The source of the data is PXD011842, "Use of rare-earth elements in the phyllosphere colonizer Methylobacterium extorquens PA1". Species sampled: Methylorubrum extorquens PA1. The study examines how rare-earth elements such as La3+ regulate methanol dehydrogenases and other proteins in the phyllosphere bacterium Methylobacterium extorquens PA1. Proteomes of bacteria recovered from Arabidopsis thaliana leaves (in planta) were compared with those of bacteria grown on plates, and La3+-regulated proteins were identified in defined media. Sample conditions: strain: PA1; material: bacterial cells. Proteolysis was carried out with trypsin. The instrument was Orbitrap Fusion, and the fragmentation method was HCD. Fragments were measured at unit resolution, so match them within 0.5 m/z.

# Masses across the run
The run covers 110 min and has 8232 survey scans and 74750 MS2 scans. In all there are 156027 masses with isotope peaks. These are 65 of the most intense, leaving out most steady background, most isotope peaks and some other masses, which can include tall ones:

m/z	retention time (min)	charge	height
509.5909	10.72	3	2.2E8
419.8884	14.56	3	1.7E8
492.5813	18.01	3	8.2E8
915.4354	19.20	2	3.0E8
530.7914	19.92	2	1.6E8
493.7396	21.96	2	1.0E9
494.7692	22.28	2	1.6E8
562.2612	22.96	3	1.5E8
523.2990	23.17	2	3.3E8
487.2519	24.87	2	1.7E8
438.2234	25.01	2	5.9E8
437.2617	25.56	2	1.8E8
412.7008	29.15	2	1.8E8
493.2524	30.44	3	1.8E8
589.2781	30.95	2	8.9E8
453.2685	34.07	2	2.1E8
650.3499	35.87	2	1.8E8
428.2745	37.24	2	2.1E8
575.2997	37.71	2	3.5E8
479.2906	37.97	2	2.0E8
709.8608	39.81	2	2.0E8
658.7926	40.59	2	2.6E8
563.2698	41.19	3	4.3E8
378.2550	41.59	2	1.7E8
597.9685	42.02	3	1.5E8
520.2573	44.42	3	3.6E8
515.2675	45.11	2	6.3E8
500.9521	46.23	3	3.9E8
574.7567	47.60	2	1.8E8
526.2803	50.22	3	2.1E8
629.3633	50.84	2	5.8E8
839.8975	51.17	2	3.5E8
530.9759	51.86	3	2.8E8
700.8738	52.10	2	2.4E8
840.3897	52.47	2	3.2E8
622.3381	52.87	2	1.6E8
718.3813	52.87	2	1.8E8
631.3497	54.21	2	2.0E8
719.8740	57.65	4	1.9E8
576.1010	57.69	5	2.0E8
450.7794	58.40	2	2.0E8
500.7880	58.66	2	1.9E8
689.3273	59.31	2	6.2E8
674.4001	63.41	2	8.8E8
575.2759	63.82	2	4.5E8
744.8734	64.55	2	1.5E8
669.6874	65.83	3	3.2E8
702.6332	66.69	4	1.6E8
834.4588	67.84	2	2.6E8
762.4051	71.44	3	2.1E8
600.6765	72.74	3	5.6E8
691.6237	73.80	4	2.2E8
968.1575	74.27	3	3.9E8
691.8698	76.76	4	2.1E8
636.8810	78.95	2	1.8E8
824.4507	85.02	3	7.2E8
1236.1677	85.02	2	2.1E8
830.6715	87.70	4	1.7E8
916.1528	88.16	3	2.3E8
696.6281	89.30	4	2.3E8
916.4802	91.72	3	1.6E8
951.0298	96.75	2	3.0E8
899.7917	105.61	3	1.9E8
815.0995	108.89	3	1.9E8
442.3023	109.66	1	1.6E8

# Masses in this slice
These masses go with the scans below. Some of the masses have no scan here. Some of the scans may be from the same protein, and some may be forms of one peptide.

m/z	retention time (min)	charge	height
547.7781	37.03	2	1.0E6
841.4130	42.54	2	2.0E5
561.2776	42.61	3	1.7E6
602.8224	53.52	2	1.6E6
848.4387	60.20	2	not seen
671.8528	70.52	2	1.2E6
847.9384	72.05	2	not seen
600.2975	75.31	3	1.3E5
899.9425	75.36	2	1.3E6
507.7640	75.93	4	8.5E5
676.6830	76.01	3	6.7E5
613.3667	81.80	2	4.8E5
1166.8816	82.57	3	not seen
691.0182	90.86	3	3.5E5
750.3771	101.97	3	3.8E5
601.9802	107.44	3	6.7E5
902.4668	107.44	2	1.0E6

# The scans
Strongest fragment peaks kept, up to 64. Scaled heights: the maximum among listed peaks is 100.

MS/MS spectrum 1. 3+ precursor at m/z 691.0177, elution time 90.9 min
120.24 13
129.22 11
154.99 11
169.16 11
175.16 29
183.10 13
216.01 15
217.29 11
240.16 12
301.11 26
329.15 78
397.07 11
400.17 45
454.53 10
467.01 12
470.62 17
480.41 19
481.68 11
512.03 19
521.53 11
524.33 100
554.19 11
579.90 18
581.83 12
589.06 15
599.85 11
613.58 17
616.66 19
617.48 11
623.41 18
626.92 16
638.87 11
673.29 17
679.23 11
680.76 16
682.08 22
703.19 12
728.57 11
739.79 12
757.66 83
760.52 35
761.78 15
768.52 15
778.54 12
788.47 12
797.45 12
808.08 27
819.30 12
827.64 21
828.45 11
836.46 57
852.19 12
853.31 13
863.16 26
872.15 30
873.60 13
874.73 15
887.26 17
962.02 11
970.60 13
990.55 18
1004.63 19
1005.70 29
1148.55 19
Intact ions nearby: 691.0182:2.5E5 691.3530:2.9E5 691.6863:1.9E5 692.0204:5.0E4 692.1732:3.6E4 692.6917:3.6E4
Candidate peptides: {"[Carbamyl]-GDLAGTPLADLMLHVPHDR": "high"}
From: Transporter substrate-binding domain-containing protein (KEC54_07700, A0AAX3WLI3, Methylorubrum extorquens)
Explained peaks:
120.24 13 n/a
129.22 11 n/a
154.99 11 n/a
169.16 11 n/a
175.16 29 y1
183.10 13 n/a
216.01 15 b2
217.29 11 n/a
240.16 12 n/a
301.11 26 n/a
329.15 78 b3
397.07 11 n/a
400.17 45 b4
454.53 10 n/a
467.01 12 n/a
470.62 17 n/a
480.41 19 n/a
481.68 11 n/a
512.03 19 n/a
521.53 11 n/a
524.33 100 y4
554.19 11 n/a
579.90 18 n/a
581.83 12 n/a
589.06 15 n/a
599.85 11 b12^2
613.58 17 n/a
616.66 19 n/a
617.48 11 n/a
623.41 18 y5
626.92 16 n/a
638.87 11 n/a
673.29 17 n/a
679.23 11 n/a
680.76 16 n/a
682.08 22 n/a
703.19 12 n/a
728.57 11 n/a
739.79 12 n/a
757.66 83 y13^2
760.52 35 y6
761.78 15 n/a
768.52 15 b8
778.54 12 n/a
788.47 12 n/a
797.45 12 n/a
808.08 27 y14^2
819.30 12 n/a
827.64 21 n/a
828.45 11 n/a
836.46 57 y15^2
852.19 12 n/a
853.31 13 n/a
863.16 26 n/a
872.15 30 y16^2
873.60 13 y7
874.73 15 n/a
887.26 17 n/a
962.02 11 n/a
970.60 13 n/a
990.55 18 n/a
1004.63 19 y8
1005.70 29 n/a
1148.55 19 n/a

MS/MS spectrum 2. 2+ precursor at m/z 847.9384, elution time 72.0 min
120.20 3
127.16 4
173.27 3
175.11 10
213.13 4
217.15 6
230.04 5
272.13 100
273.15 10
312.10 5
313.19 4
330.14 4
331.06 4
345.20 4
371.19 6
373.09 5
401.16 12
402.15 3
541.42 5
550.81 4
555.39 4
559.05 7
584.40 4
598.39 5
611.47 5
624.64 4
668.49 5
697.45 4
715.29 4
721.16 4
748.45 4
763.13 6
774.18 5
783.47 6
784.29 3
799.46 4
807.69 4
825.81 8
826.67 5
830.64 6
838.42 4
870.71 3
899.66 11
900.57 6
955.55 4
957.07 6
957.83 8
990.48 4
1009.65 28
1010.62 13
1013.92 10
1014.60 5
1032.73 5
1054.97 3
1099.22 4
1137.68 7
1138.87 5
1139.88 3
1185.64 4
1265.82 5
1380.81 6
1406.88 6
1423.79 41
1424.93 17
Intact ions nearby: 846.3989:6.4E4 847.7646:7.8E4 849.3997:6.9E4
Candidate peptides: {"AGPFGQGAPEPVMALPR": "very high"}
From: Single-stranded-DNA-specific exonuclease RecJ (recJ, A0AAX3WA89, Methylorubrum extorquens)
Explained peaks:
120.20 3 Imm-F
127.16 4 n/a
173.27 3 n/a
175.11 10 y1
213.13 4 n/a
217.15 6 n/a
230.04 5 n/a
272.13 100 y2
273.15 10 n/a
312.10 5 n/a
313.19 4 n/a
330.14 4 n/a
331.06 4 n/a
345.20 4 a4
371.19 6 n/a
373.09 5 n/a
401.16 12 n/a
402.15 3 n/a
541.42 5 n/a
550.81 4 n/a
555.39 4 n/a
559.05 7 n/a
584.40 4 n/a
598.39 5 b7-NH3
611.47 5 n/a
624.64 4 n/a
668.49 5 n/a
697.45 4 n/a
715.29 4 n/a
721.16 4 n/a
748.45 4 n/a
763.13 6 n/a
774.18 5 n/a
783.47 6 n/a
784.29 3 n/a
799.46 4 n/a
807.69 4 n/a
825.81 8 n/a
826.67 5 n/a
830.64 6 n/a
838.42 4 n/a
870.71 3 n/a
899.66 11 n/a
900.57 6 n/a
955.55 4 n/a
957.07 6 n/a
957.83 8 n/a
990.48 4 n/a
1009.65 28 y9
1010.62 13 y9 M+1
1013.92 10 n/a
1014.60 5 n/a
1032.73 5 n/a
1054.97 3 n/a
1099.22 4 n/a
1137.68 7 y11
1138.87 5 y11 M+1
1139.88 3 n/a
1185.64 4 n/a
1265.82 5 y12
1380.81 6 n/a
1406.88 6 b15-NH3
1423.79 41 b15
1424.93 17 b15 M+1

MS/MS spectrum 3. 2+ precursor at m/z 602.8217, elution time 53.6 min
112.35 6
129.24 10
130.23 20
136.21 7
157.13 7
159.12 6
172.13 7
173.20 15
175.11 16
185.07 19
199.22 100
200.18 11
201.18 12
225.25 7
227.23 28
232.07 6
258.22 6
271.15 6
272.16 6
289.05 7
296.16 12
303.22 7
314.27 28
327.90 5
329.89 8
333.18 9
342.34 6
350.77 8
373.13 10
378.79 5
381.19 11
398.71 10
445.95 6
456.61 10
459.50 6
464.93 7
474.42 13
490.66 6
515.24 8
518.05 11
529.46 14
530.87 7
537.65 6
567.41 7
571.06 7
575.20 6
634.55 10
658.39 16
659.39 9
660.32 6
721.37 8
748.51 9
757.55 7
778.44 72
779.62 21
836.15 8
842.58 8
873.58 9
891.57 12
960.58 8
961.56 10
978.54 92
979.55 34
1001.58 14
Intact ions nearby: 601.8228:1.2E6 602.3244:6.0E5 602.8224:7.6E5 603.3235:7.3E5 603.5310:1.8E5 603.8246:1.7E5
Candidate peptides: {"IISIGSC[Carbamidomethyl]LGER": "very high"}
From: Putative short-chain dehydrogenase/reductase SDR (TK0001_2285, A0A2N9ANE0, Methylorubrum extorquens)
Explained peaks:
112.35 6 n/a
129.24 10 n/a
130.23 20 n/a
136.21 7 n/a
157.13 7 y1-H2O
159.12 6 n/a
172.13 7 n/a
173.20 15 n/a
175.11 16 y1
185.07 19 n/a
199.22 100 a2
200.18 11 n/a
201.18 12 n/a
225.25 7 n/a
227.23 28 b2
232.07 6 n/a
258.22 6 n/a
271.15 6 n/a
272.16 6 n/a
289.05 7 n/a
296.16 12 n/a
303.22 7 n/a
314.27 28 b3
327.90 5 n/a
329.89 8 n/a
333.18 9 n/a
342.34 6 n/a
350.77 8 n/a
373.13 10 n/a
378.79 5 n/a
381.19 11 n/a
398.71 10 n/a
445.95 6 n/a
456.61 10 n/a
459.50 6 n/a
464.93 7 n/a
474.42 13 y4
490.66 6 n/a
515.24 8 n/a
518.05 11 n/a
529.46 14 n/a
530.87 7 n/a
537.65 6 n/a
567.41 7 n/a
571.06 7 n/a
575.20 6 n/a
634.55 10 n/a
658.39 16 n/a
659.39 9 n/a
660.32 6 n/a
721.37 8 y6
748.51 9 n/a
757.55 7 n/a
778.44 72 y7
779.62 21 y7 M+1
836.15 8 n/a
842.58 8 n/a
873.58 9 a9 or y8-H2O
891.57 12 y8
960.58 8 y9-H2O
961.56 10 y9-NH3
978.54 92 y9
979.55 34 y9 M+1
1001.58 14 n/a

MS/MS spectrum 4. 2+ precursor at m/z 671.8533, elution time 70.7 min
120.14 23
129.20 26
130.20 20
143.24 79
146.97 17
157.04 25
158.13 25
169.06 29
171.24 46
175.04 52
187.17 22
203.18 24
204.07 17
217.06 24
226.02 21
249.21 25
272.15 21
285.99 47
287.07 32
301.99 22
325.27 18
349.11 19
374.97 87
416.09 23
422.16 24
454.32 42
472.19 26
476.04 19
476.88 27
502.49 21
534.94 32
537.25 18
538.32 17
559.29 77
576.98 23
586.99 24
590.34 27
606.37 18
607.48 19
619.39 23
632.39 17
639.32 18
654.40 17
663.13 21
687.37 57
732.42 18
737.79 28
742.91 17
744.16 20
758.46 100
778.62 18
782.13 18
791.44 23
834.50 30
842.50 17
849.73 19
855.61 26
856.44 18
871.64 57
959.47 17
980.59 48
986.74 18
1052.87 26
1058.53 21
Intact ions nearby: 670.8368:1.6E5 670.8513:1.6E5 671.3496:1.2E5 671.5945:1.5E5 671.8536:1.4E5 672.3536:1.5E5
Candidate peptides: {"GIDADIAQAIAER": "very high"}
From: Transporter substrate-binding domain-containing protein (KEC54_07700, A0AAX3WLI3, Methylorubrum extorquens)
Explained peaks:
120.14 23 n/a
129.20 26 n/a
130.20 20 n/a
143.24 79 a2
146.97 17 n/a
157.04 25 y1-H2O
158.13 25 n/a
169.06 29 n/a
171.24 46 b2
175.04 52 y1
187.17 22 n/a
203.18 24 n/a
204.07 17 n/a
217.06 24 n/a
226.02 21 n/a
249.21 25 n/a
272.15 21 n/a
285.99 47 b3
287.07 32 n/a
301.99 22 n/a
325.27 18 n/a
349.11 19 n/a
374.97 87 y3
416.09 23 n/a
422.16 24 n/a
454.32 42 b5-H2O
472.19 26 b5
476.04 19 n/a
476.88 27 n/a
502.49 21 n/a
534.94 32 n/a
537.25 18 n/a
538.32 17 n/a
559.29 77 y5
576.98 23 n/a
586.99 24 y11^2
590.34 27 n/a
606.37 18 n/a
607.48 19 n/a
619.39 23 n/a
632.39 17 n/a
639.32 18 n/a
654.40 17 n/a
663.13 21 precursor-H2O^2
687.37 57 y6
732.42 18 n/a
737.79 28 n/a
742.91 17 n/a
744.16 20 n/a
758.46 100 y7
778.62 18 n/a
782.13 18 n/a
791.44 23 n/a
834.50 30 n/a
842.50 17 n/a
849.73 19 n/a
855.61 26 b9
856.44 18 b9 M+1
871.64 57 y8
959.47 17 n/a
980.59 48 n/a
986.74 18 n/a
1052.87 26 n/a
1058.53 21 n/a

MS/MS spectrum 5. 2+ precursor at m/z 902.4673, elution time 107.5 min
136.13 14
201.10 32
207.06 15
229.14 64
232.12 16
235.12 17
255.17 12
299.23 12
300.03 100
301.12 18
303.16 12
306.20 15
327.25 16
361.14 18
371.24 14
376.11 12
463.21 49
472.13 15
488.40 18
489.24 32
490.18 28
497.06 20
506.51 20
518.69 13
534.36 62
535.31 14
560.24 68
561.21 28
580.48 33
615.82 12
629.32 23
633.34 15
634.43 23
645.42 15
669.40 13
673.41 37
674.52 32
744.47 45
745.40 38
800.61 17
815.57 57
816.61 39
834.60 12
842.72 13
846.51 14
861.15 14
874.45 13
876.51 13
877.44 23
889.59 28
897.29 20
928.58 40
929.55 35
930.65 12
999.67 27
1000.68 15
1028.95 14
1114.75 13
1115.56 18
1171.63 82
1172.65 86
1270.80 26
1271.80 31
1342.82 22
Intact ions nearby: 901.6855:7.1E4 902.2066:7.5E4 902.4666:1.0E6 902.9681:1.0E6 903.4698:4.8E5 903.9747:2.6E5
Candidate peptides: {"DLAYAVGDALAALAQEGR": "very high"}
From: Transporter substrate-binding domain-containing protein (KEC54_07700, A0AAX3WLI3, Methylorubrum extorquens)
Explained peaks:
136.13 14 Imm-Y
201.10 32 a2
207.06 15 n/a
229.14 64 b2
232.12 16 y2
235.12 17 n/a
255.17 12 n/a
299.23 12 n/a
300.03 100 n/a
301.12 18 n/a
303.16 12 n/a
306.20 15 n/a
327.25 16 n/a
361.14 18 y3
371.24 14 n/a
376.11 12 n/a
463.21 49 b4
472.13 15 n/a
488.40 18 n/a
489.24 32 y4
490.18 28 n/a
497.06 20 n/a
506.51 20 n/a
518.69 13 n/a
534.36 62 b5
535.31 14 b5 M+1
560.24 68 y5
561.21 28 y5 M+1
580.48 33 n/a
615.82 12 n/a
629.32 23 n/a
633.34 15 b6
634.43 23 n/a
645.42 15 n/a
669.40 13 n/a
673.41 37 y6
674.52 32 n/a
744.47 45 y7
745.40 38 n/a
800.61 17 n/a
815.57 57 y8
816.61 39 y8 M+1
834.60 12 n/a
842.72 13 n/a
846.51 14 n/a
861.15 14 n/a
874.45 13 n/a
876.51 13 b9
877.44 23 n/a
889.59 28 n/a
897.29 20 n/a
928.58 40 y9
929.55 35 n/a
930.65 12 n/a
999.67 27 y10
1000.68 15 y10 M+1
1028.95 14 n/a
1114.75 13 y11
1115.56 18 n/a
1171.63 82 y12
1172.65 86 n/a
1270.80 26 y13
1271.80 31 n/a
1342.82 22 n/a

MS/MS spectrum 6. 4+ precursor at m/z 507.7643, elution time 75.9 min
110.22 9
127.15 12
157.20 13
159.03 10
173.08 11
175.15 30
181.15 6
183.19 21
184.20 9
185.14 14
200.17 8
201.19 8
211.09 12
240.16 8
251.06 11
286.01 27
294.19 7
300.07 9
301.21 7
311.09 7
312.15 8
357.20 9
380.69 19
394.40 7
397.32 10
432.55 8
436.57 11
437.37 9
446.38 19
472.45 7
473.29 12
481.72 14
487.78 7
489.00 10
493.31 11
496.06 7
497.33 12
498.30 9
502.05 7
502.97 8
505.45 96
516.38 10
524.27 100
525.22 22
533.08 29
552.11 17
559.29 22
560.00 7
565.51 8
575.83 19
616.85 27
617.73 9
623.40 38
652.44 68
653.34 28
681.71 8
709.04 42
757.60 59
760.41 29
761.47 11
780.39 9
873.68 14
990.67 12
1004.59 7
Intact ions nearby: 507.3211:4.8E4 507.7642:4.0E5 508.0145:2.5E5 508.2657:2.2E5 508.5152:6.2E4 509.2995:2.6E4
Against scan 1, this peptide measures about 43.00 Da lighter. The peaks in common include that scan's y1, y4, y5, y6, y8 and y13^2. Shifted by that mass: that scan's b2 to 173.08, b4 to 357.20.
Candidate peptides: {"GDLAGTPLADLMLHVPHDR": "very high"}
From: Transporter substrate-binding domain-containing protein (KEC54_07700, A0AAX3WLI3, Methylorubrum extorquens)
Explained peaks:
110.22 9 Imm-H
127.15 12 n/a
157.20 13 n/a
159.03 10 n/a
173.08 11 b2
175.15 30 y1
181.15 6 n/a
183.19 21 n/a
184.20 9 n/a
185.14 14 n/a
200.17 8 n/a
201.19 8 n/a
211.09 12 n/a
240.16 8 n/a
251.06 11 n/a
286.01 27 n/a
294.19 7 n/a
300.07 9 n/a
301.21 7 n/a
311.09 7 n/a
312.15 8 y5^2
357.20 9 b4
380.69 19 y6^2
394.40 7 n/a
397.32 10 n/a
432.55 8 n/a
436.57 11 n/a
437.37 9 n/a
446.38 19 n/a
472.45 7 n/a
473.29 12 y12^3
481.72 14 n/a
487.78 7 n/a
489.00 10 n/a
493.31 11 n/a
496.06 7 n/a
497.33 12 b6-H2O
498.30 9 n/a
502.05 7 n/a
502.97 8 n/a
505.45 96 y13^3
516.38 10 n/a
524.27 100 y4
525.22 22 y4 M+1
533.08 29 n/a
552.11 17 n/a
559.29 22 y9^2
560.00 7 n/a
565.51 8 n/a
575.83 19 n/a
616.85 27 y10^2
617.73 9 n/a
623.40 38 y5
652.44 68 y11^2
653.34 28 n/a
681.71 8 n/a
709.04 42 y12^2
757.60 59 y13^2
760.41 29 y6
761.47 11 y6 M+1
780.39 9 n/a
873.68 14 n/a
990.67 12 n/a
1004.59 7 y8

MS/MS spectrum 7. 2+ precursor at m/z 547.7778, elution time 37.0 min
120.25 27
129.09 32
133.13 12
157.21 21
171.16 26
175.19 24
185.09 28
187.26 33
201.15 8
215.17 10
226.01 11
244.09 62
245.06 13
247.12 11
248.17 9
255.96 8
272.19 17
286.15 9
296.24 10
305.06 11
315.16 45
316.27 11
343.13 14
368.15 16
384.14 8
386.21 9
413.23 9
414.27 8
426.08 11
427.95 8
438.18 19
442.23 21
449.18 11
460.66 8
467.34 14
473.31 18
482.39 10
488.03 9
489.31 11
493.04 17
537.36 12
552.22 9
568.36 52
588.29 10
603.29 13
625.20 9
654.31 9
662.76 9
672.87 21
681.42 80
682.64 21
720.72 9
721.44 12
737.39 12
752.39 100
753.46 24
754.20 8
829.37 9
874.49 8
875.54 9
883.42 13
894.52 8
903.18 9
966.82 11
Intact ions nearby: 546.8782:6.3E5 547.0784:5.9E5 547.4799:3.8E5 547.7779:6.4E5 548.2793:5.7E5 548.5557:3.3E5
Candidate peptides: {"GADVAITYER": "very high"}
From: Putative short-chain dehydrogenase/reductase SDR (TK0001_2285, A0A2N9ANE0, Methylorubrum extorquens)
Explained peaks:
120.25 27 n/a
129.09 32 b2
133.13 12 n/a
157.21 21 n/a
171.16 26 n/a
175.19 24 y1
185.09 28 n/a
187.26 33 n/a
201.15 8 n/a
215.17 10 n/a
226.01 11 n/a
244.09 62 b3
245.06 13 n/a
247.12 11 n/a
248.17 9 n/a
255.96 8 n/a
272.19 17 n/a
286.15 9 y2-H2O
296.24 10 n/a
305.06 11 n/a
315.16 45 a4
316.27 11 n/a
343.13 14 b4
368.15 16 n/a
384.14 8 n/a
386.21 9 n/a
413.23 9 n/a
414.27 8 n/a
426.08 11 n/a
427.95 8 n/a
438.18 19 n/a
442.23 21 n/a
449.18 11 n/a
460.66 8 n/a
467.34 14 y3
473.31 18 n/a
482.39 10 n/a
488.03 9 n/a
489.31 11 n/a
493.04 17 n/a
537.36 12 n/a
552.22 9 n/a
568.36 52 y4
588.29 10 n/a
603.29 13 n/a
625.20 9 n/a
654.31 9 n/a
662.76 9 n/a
672.87 21 n/a
681.42 80 y5
682.64 21 n/a
720.72 9 n/a
721.44 12 n/a
737.39 12 n/a
752.39 100 y6
753.46 24 y6 M+1
754.20 8 n/a
829.37 9 n/a
874.49 8 n/a
875.54 9 n/a
883.42 13 n/a
894.52 8 n/a
903.18 9 n/a
966.82 11 n/a

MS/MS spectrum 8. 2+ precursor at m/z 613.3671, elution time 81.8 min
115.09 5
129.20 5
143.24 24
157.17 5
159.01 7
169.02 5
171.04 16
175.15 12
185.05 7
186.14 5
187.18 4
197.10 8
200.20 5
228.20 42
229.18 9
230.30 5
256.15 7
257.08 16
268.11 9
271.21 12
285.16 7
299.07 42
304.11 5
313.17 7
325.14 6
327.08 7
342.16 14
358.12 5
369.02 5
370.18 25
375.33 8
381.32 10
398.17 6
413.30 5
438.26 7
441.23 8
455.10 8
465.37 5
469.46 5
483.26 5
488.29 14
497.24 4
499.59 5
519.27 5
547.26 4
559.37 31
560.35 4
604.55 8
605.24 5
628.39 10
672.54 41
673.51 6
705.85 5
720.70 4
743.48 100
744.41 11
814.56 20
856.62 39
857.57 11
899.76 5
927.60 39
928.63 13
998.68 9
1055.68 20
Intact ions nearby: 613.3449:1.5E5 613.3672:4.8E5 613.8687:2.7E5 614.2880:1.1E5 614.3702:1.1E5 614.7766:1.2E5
Candidate peptides: {"GIGAAIALALAER": "very high"}
From: Putative short-chain dehydrogenase/reductase SDR (TK0001_2285, A0A2N9ANE0, Methylorubrum extorquens)
Explained peaks:
115.09 5 n/a
129.20 5 n/a
143.24 24 a2
157.17 5 y1-H2O
159.01 7 n/a
169.02 5 n/a
171.04 16 b2
175.15 12 y1
185.05 7 n/a
186.14 5 n/a
187.18 4 n/a
197.10 8 n/a
200.20 5 a3
228.20 42 b3
229.18 9 n/a
230.30 5 n/a
256.15 7 n/a
257.08 16 n/a
268.11 9 n/a
271.21 12 a4
285.16 7 n/a
299.07 42 b4
304.11 5 y2
313.17 7 n/a
325.14 6 n/a
327.08 7 n/a
342.16 14 a5
358.12 5 y3-NH3
369.02 5 n/a
370.18 25 b5
375.33 8 y3
381.32 10 n/a
398.17 6 n/a
413.30 5 n/a
438.26 7 n/a
441.23 8 n/a
455.10 8 n/a
465.37 5 b6-H2O
469.46 5 n/a
483.26 5 b6
488.29 14 y4
497.24 4 n/a
499.59 5 n/a
519.27 5 n/a
547.26 4 n/a
559.37 31 y5
560.35 4 y5 M+1
604.55 8 precursor-H2O^2
605.24 5 n/a
628.39 10 n/a
672.54 41 y6
673.51 6 y6 M+1
705.85 5 n/a
720.70 4 n/a
743.48 100 y7
744.41 11 y7 M+1
814.56 20 n/a
856.62 39 y8
857.57 11 y8 M+1
899.76 5 n/a
927.60 39 y9
928.63 13 y9 M+1
998.68 9 y10
1055.68 20 y11

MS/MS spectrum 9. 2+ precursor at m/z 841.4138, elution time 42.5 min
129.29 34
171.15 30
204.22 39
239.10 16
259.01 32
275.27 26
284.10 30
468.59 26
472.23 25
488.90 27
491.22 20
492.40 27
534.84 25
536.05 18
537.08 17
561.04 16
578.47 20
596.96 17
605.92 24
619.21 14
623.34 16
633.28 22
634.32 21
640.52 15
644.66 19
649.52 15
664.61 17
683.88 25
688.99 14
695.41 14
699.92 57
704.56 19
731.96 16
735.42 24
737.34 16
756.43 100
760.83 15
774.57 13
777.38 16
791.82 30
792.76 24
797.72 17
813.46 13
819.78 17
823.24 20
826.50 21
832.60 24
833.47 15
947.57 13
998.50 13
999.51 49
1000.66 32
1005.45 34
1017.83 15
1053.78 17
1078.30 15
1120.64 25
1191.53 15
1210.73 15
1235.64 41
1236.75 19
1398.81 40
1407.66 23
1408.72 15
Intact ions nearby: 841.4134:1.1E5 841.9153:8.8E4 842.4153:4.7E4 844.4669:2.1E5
Candidate peptides: {"VAIYDDNRPFSEAGK": "very high"}
From: Transporter substrate-binding domain-containing protein (KEC54_07700, A0AAX3WLI3, Methylorubrum extorquens)
Explained peaks:
129.29 34 y1-H2O or y3-H2O^2
171.15 30 b2
204.22 39 y2
239.10 16 n/a
259.01 32 n/a
275.27 26 y3
284.10 30 n/a
468.59 26 n/a
472.23 25 n/a
488.90 27 n/a
491.22 20 y5
492.40 27 n/a
534.84 25 n/a
536.05 18 n/a
537.08 17 n/a
561.04 16 y10^2
578.47 20 n/a
596.96 17 n/a
605.92 24 n/a
619.21 14 n/a
623.34 16 n/a
633.28 22 n/a
634.32 21 n/a
640.52 15 n/a
644.66 19 n/a
649.52 15 n/a
664.61 17 n/a
683.88 25 n/a
688.99 14 n/a
695.41 14 n/a
699.92 57 y12^2
704.56 19 b12^2
731.96 16 n/a
735.42 24 y7
737.34 16 n/a
756.43 100 y13^2
760.83 15 n/a
774.57 13 n/a
777.38 16 n/a
791.82 30 y14^2
792.76 24 n/a
797.72 17 n/a
813.46 13 n/a
819.78 17 n/a
823.24 20 n/a
826.50 21 n/a
832.60 24 precursor-H2O^2
833.47 15 n/a
947.57 13 b8
998.50 13 n/a
999.51 49 n/a
1000.66 32 n/a
1005.45 34 y9
1017.83 15 n/a
1053.78 17 n/a
1078.30 15 n/a
1120.64 25 y10
1191.53 15 b10
1210.73 15 n/a
1235.64 41 y11
1236.75 19 y11 M+1
1398.81 40 y12
1407.66 23 b12
1408.72 15 b12 M+1

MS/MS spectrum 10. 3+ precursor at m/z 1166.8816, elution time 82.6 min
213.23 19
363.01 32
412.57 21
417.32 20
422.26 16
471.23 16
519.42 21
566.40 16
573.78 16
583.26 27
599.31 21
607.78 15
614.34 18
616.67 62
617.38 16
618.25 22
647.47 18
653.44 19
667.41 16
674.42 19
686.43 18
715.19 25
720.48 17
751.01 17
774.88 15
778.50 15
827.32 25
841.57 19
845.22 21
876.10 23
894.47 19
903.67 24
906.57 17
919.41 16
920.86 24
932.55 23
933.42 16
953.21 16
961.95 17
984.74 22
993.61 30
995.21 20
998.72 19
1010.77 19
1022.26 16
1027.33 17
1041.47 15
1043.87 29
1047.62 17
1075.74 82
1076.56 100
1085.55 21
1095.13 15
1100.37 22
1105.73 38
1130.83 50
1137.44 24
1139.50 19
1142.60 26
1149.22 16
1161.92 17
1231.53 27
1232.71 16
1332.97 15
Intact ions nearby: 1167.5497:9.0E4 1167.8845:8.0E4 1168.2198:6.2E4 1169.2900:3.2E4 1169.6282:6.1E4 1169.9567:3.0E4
Candidate peptides: {"ELGPQGITVNLVQPGSTDTDMNPSN[Deamidated]GEQSDLQR": "low", "ELGPQGITVNLVQPGSTDTDMNPSNGEQ[Deamidated]SDLQR": "very low", "ELGPQGITVNLVQPGSTDTDMNPSNGEQSDLQ[Deamidated]R": "very low"}
Too few site-determining ions to place the modification firmly.
From: Putative short-chain dehydrogenase/reductase SDR (TK0001_2285, A0A2N9ANE0, Methylorubrum extorquens), if the peptide is right
Explained peaks for the first candidate:
213.23 19 n/a
363.01 32 n/a
412.57 21 n/a
417.32 20 n/a
422.26 16 n/a
471.23 16 n/a
519.42 21 n/a
566.40 16 n/a
573.78 16 n/a
583.26 27 n/a
599.31 21 n/a
607.78 15 n/a
614.34 18 n/a
616.67 62 y11^2
617.38 16 n/a
618.25 22 y5
647.47 18 n/a
653.44 19 n/a
667.41 16 a7
674.42 19 n/a
686.43 18 n/a
715.19 25 n/a
720.48 17 n/a
751.01 17 n/a
774.88 15 n/a
778.50 15 n/a
827.32 25 n/a
841.57 19 n/a
845.22 21 n/a
876.10 23 n/a
894.47 19 n/a
903.67 24 n/a
906.57 17 n/a
919.41 16 n/a
920.86 24 n/a
932.55 23 y8
933.42 16 y8 M+1
953.21 16 n/a
961.95 17 n/a
984.74 22 n/a
993.61 30 n/a
995.21 20 n/a
998.72 19 y18^2
1010.77 19 n/a
1022.26 16 n/a
1027.33 17 y19^2
1041.47 15 n/a
1043.87 29 n/a
1047.62 17 y9
1075.74 82 y20^2
1076.56 100 n/a
1085.55 21 n/a
1095.13 15 n/a
1100.37 22 n/a
1105.73 38 n/a
1130.83 50 n/a
1137.44 24 n/a
1139.50 19 y21^2
1142.60 26 n/a
1149.22 16 n/a
1161.92 17 n/a
1231.53 27 y11
1232.71 16 y11 M+1
1332.97 15 n/a

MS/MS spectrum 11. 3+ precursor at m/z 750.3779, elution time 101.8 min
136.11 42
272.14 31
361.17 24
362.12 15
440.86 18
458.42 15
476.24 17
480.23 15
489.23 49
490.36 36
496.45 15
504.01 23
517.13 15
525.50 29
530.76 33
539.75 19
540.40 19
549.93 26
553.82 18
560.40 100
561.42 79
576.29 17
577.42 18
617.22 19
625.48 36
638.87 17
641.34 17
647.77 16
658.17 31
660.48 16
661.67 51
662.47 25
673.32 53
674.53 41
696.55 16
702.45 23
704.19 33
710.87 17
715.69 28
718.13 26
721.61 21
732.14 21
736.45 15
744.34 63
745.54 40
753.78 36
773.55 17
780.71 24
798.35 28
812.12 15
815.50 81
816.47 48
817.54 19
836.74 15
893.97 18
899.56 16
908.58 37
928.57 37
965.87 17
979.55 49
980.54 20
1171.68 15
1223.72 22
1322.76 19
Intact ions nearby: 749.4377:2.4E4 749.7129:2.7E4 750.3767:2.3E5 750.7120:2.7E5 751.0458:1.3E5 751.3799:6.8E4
Relative to scan 5, the neutral mass is about 445.19 Da heavier. Recurring here: scan 5's y3, y4, y5, y6, y7, y8, y9 and y12. Moved by the same mass: scan 5's b4 to 908.58 (b8 here), b5 to 979.55 (b9 here).
Candidate peptides: {"SDSRDLAYAVGDALAALAQEGR": "very high"}
From: Transporter substrate-binding domain-containing protein (KEC54_07700, A0AAX3WLI3, Methylorubrum extorquens)
Explained peaks:
136.11 42 Imm-Y
272.14 31 b3-H2O
361.17 24 y3
362.12 15 n/a
440.86 18 n/a
458.42 15 n/a
476.24 17 n/a
480.23 15 n/a
489.23 49 y4
490.36 36 n/a
496.45 15 n/a
504.01 23 n/a
517.13 15 n/a
525.50 29 n/a
530.76 33 n/a
539.75 19 n/a
540.40 19 n/a
549.93 26 n/a
553.82 18 n/a
560.40 100 y5
561.42 79 n/a
576.29 17 n/a
577.42 18 y12-H2O^2
617.22 19 n/a
625.48 36 n/a
638.87 17 n/a
641.34 17 n/a
647.77 16 n/a
658.17 31 n/a
660.48 16 n/a
661.67 51 b13^2
662.47 25 n/a
673.32 53 y6
674.53 41 n/a
696.55 16 n/a
702.45 23 n/a
704.19 33 n/a
710.87 17 n/a
715.69 28 n/a
718.13 26 b14^2
721.61 21 y21^3
732.14 21 n/a
736.45 15 n/a
744.34 63 y7
745.54 40 n/a
753.78 36 b15^2
773.55 17 n/a
780.71 24 n/a
798.35 28 n/a
812.12 15 n/a
815.50 81 y8
816.47 48 y8 M+1
817.54 19 n/a
836.74 15 n/a
893.97 18 n/a
899.56 16 n/a
908.58 37 b8
928.57 37 y9
965.87 17 n/a
979.55 49 b9
980.54 20 n/a
1171.68 15 y12
1223.72 22 n/a
1322.76 19 n/a

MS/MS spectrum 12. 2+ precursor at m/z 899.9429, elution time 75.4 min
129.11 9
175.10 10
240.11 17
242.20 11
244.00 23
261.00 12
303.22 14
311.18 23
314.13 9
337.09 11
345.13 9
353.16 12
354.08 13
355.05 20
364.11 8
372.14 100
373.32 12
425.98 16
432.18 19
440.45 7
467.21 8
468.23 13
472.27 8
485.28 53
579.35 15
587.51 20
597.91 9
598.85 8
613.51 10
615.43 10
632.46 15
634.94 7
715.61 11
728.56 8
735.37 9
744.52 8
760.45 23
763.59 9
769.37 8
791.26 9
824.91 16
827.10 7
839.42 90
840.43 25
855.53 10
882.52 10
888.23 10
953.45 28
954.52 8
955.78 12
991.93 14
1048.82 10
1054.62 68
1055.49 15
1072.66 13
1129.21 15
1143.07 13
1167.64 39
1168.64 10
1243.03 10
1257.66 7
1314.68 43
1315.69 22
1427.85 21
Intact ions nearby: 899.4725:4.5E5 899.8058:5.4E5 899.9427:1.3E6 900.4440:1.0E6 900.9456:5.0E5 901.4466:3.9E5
Candidate peptides: {"NEQIFLTNPYFEQR": "very high"}
From: Transporter substrate-binding domain-containing protein (KEC54_07700, A0AAX3WLI3, Methylorubrum extorquens)
Explained peaks:
129.11 9 n/a
175.10 10 y1
240.11 17 n/a
242.20 11 n/a
244.00 23 b2
261.00 12 n/a
303.22 14 y2
311.18 23 n/a
314.13 9 n/a
337.09 11 n/a
345.13 9 n/a
353.16 12 n/a
354.08 13 b3-H2O
355.05 20 n/a
364.11 8 n/a
372.14 100 b3
373.32 12 b3 M+1
425.98 16 n/a
432.18 19 y3
440.45 7 n/a
467.21 8 b4-H2O
468.23 13 b4-NH3
472.27 8 n/a
485.28 53 b4
579.35 15 y4
587.51 20 n/a
597.91 9 n/a
598.85 8 n/a
613.51 10 n/a
615.43 10 b5-NH3
632.46 15 b5
634.94 7 n/a
715.61 11 n/a
728.56 8 n/a
735.37 9 n/a
744.52 8 n/a
760.45 23 n/a
763.59 9 n/a
769.37 8 n/a
791.26 9 n/a
824.91 16 n/a
827.10 7 n/a
839.42 90 y6
840.43 25 y6 M+1
855.53 10 n/a
882.52 10 n/a
888.23 10 n/a
953.45 28 y7
954.52 8 y7 M+1
955.78 12 n/a
991.93 14 n/a
1048.82 10 n/a
1054.62 68 y8
1055.49 15 y8 M+1
1072.66 13 n/a
1129.21 15 n/a
1143.07 13 n/a
1167.64 39 y9
1168.64 10 y9 M+1
1243.03 10 n/a
1257.66 7 n/a
1314.68 43 y10
1315.69 22 y10 M+1
1427.85 21 y11

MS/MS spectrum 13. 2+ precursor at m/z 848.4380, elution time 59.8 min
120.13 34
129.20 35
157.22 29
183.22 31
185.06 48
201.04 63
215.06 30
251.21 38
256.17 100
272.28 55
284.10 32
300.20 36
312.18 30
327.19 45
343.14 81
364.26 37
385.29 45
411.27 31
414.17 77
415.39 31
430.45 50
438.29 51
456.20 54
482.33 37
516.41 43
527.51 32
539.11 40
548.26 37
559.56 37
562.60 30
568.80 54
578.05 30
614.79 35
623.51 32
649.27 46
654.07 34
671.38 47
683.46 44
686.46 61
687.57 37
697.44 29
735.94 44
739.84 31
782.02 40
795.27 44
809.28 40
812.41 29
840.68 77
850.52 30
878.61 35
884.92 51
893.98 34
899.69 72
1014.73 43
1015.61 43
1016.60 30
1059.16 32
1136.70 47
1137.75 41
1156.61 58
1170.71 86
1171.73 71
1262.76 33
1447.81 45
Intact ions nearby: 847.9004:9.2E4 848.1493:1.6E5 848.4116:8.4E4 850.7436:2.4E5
Candidate peptides: {"AGPFGQGAPEPVMALPR as its M+1 isotope": "moderate"}
From: Single-stranded-DNA-specific exonuclease RecJ (recJ, A0AAX3WA89, Methylorubrum extorquens), if the peptide is right
Explained peaks:
120.13 34 Imm-F
129.20 35 b2
157.22 29 y1-H2O
183.22 31 n/a
185.06 48 n/a
201.04 63 n/a
215.06 30 n/a
251.21 38 n/a
256.17 100 n/a
272.28 55 y2
284.10 32 n/a
300.20 36 n/a
312.18 30 n/a
327.19 45 n/a
343.14 81 n/a
364.26 37 n/a
385.29 45 y3
411.27 31 n/a
414.17 77 n/a
415.39 31 n/a
430.45 50 b5
438.29 51 y4-H2O
456.20 54 y4
482.33 37 n/a
516.41 43 n/a
527.51 32 n/a
539.11 40 n/a
548.26 37 n/a
559.56 37 n/a
562.60 30 n/a
568.80 54 n/a
578.05 30 n/a
614.79 35 n/a
623.51 32 n/a
649.27 46 n/a
654.07 34 n/a
671.38 47 n/a
683.46 44 n/a
686.46 61 y6 or b8
687.57 37 n/a
697.44 29 n/a
735.94 44 n/a
739.84 31 n/a
782.02 40 n/a
795.27 44 n/a
809.28 40 n/a
812.41 29 y16^2
840.68 77 n/a
850.52 30 n/a
878.61 35 n/a
884.92 51 n/a
893.98 34 n/a
899.69 72 n/a
1014.73 43 n/a
1015.61 43 n/a
1016.60 30 n/a
1059.16 32 n/a
1136.70 47 n/a
1137.75 41 n/a
1156.61 58 n/a
1170.71 86 n/a
1171.73 71 n/a
1262.76 33 n/a
1447.81 45 n/a

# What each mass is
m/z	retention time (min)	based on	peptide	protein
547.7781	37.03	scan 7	GADVAITYER	Putative short-chain dehydrogenase/reductase SDR (A0A2N9ANE0)
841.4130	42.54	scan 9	VAIYDDNRPFSEAGK	Transporter substrate-binding domain-containing protein (A0AAX3WLI3)
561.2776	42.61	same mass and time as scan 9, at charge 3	VAIYDDNRPFSEAGK	Transporter substrate-binding domain-containing protein (A0AAX3WLI3)
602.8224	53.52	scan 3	IISIGSC[Carbamidomethyl]LGER	Putative short-chain dehydrogenase/reductase SDR (A0A2N9ANE0)
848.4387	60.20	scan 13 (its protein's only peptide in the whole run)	AGPFGQGAPEPVMALPR as its M+1 isotope (uncertain)	recJ, if the peptide is right (rests on one peptide)
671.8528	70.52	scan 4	GIDADIAQAIAER	Transporter substrate-binding domain-containing protein (A0AAX3WLI3)
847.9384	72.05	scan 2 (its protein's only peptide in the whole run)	AGPFGQGAPEPVMALPR	recJ (rests on one peptide)
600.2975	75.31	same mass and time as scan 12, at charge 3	NEQIFLTNPYFEQR	Transporter substrate-binding domain-containing protein (A0AAX3WLI3)
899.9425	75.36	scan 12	NEQIFLTNPYFEQR	Transporter substrate-binding domain-containing protein (A0AAX3WLI3)
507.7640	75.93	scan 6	GDLAGTPLADLMLHVPHDR	Transporter substrate-binding domain-containing protein (A0AAX3WLI3)
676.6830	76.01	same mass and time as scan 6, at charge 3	GDLAGTPLADLMLHVPHDR	Transporter substrate-binding domain-containing protein (A0AAX3WLI3)
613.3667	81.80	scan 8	GIGAAIALALAER	Putative short-chain dehydrogenase/reductase SDR (A0A2N9ANE0)
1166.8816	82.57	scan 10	ELGPQGITVNLVQPGSTDTDMNPSN[Deamidated]GEQSDLQR (uncertain)	Putative short-chain dehydrogenase/reductase SDR (A0A2N9ANE0), if the peptide is right
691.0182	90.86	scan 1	[Carbamyl]-GDLAGTPLADLMLHVPHDR	Transporter substrate-binding domain-containing protein (A0AAX3WLI3)
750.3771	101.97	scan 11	SDSRDLAYAVGDALAALAQEGR	Transporter substrate-binding domain-containing protein (A0AAX3WLI3)
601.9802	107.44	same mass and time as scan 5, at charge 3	DLAYAVGDALAALAQEGR	Transporter substrate-binding domain-containing protein (A0AAX3WLI3)
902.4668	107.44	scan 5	DLAYAVGDALAALAQEGR	Transporter substrate-binding domain-containing protein (A0AAX3WLI3)

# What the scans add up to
- Scans 1, 4, 5, 6, 9, 11 and 12: 6 peptides of Transporter substrate-binding domain-containing protein (KEC54_07700, A0AAX3WLI3, Methylorubrum extorquens). These scans cover residues 42-56, 61-73, 100-118, 124-137 and 250-271 of its 289 residues.
- Scans 3, 7 and 8: 3 peptides of Putative short-chain dehydrogenase/reductase SDR (TK0001_2285, A0A2N9ANE0, Methylorubrum extorquens). These scans cover residues 17-39 and 136-146 of its 246 residues. Scan 10 may belong here too.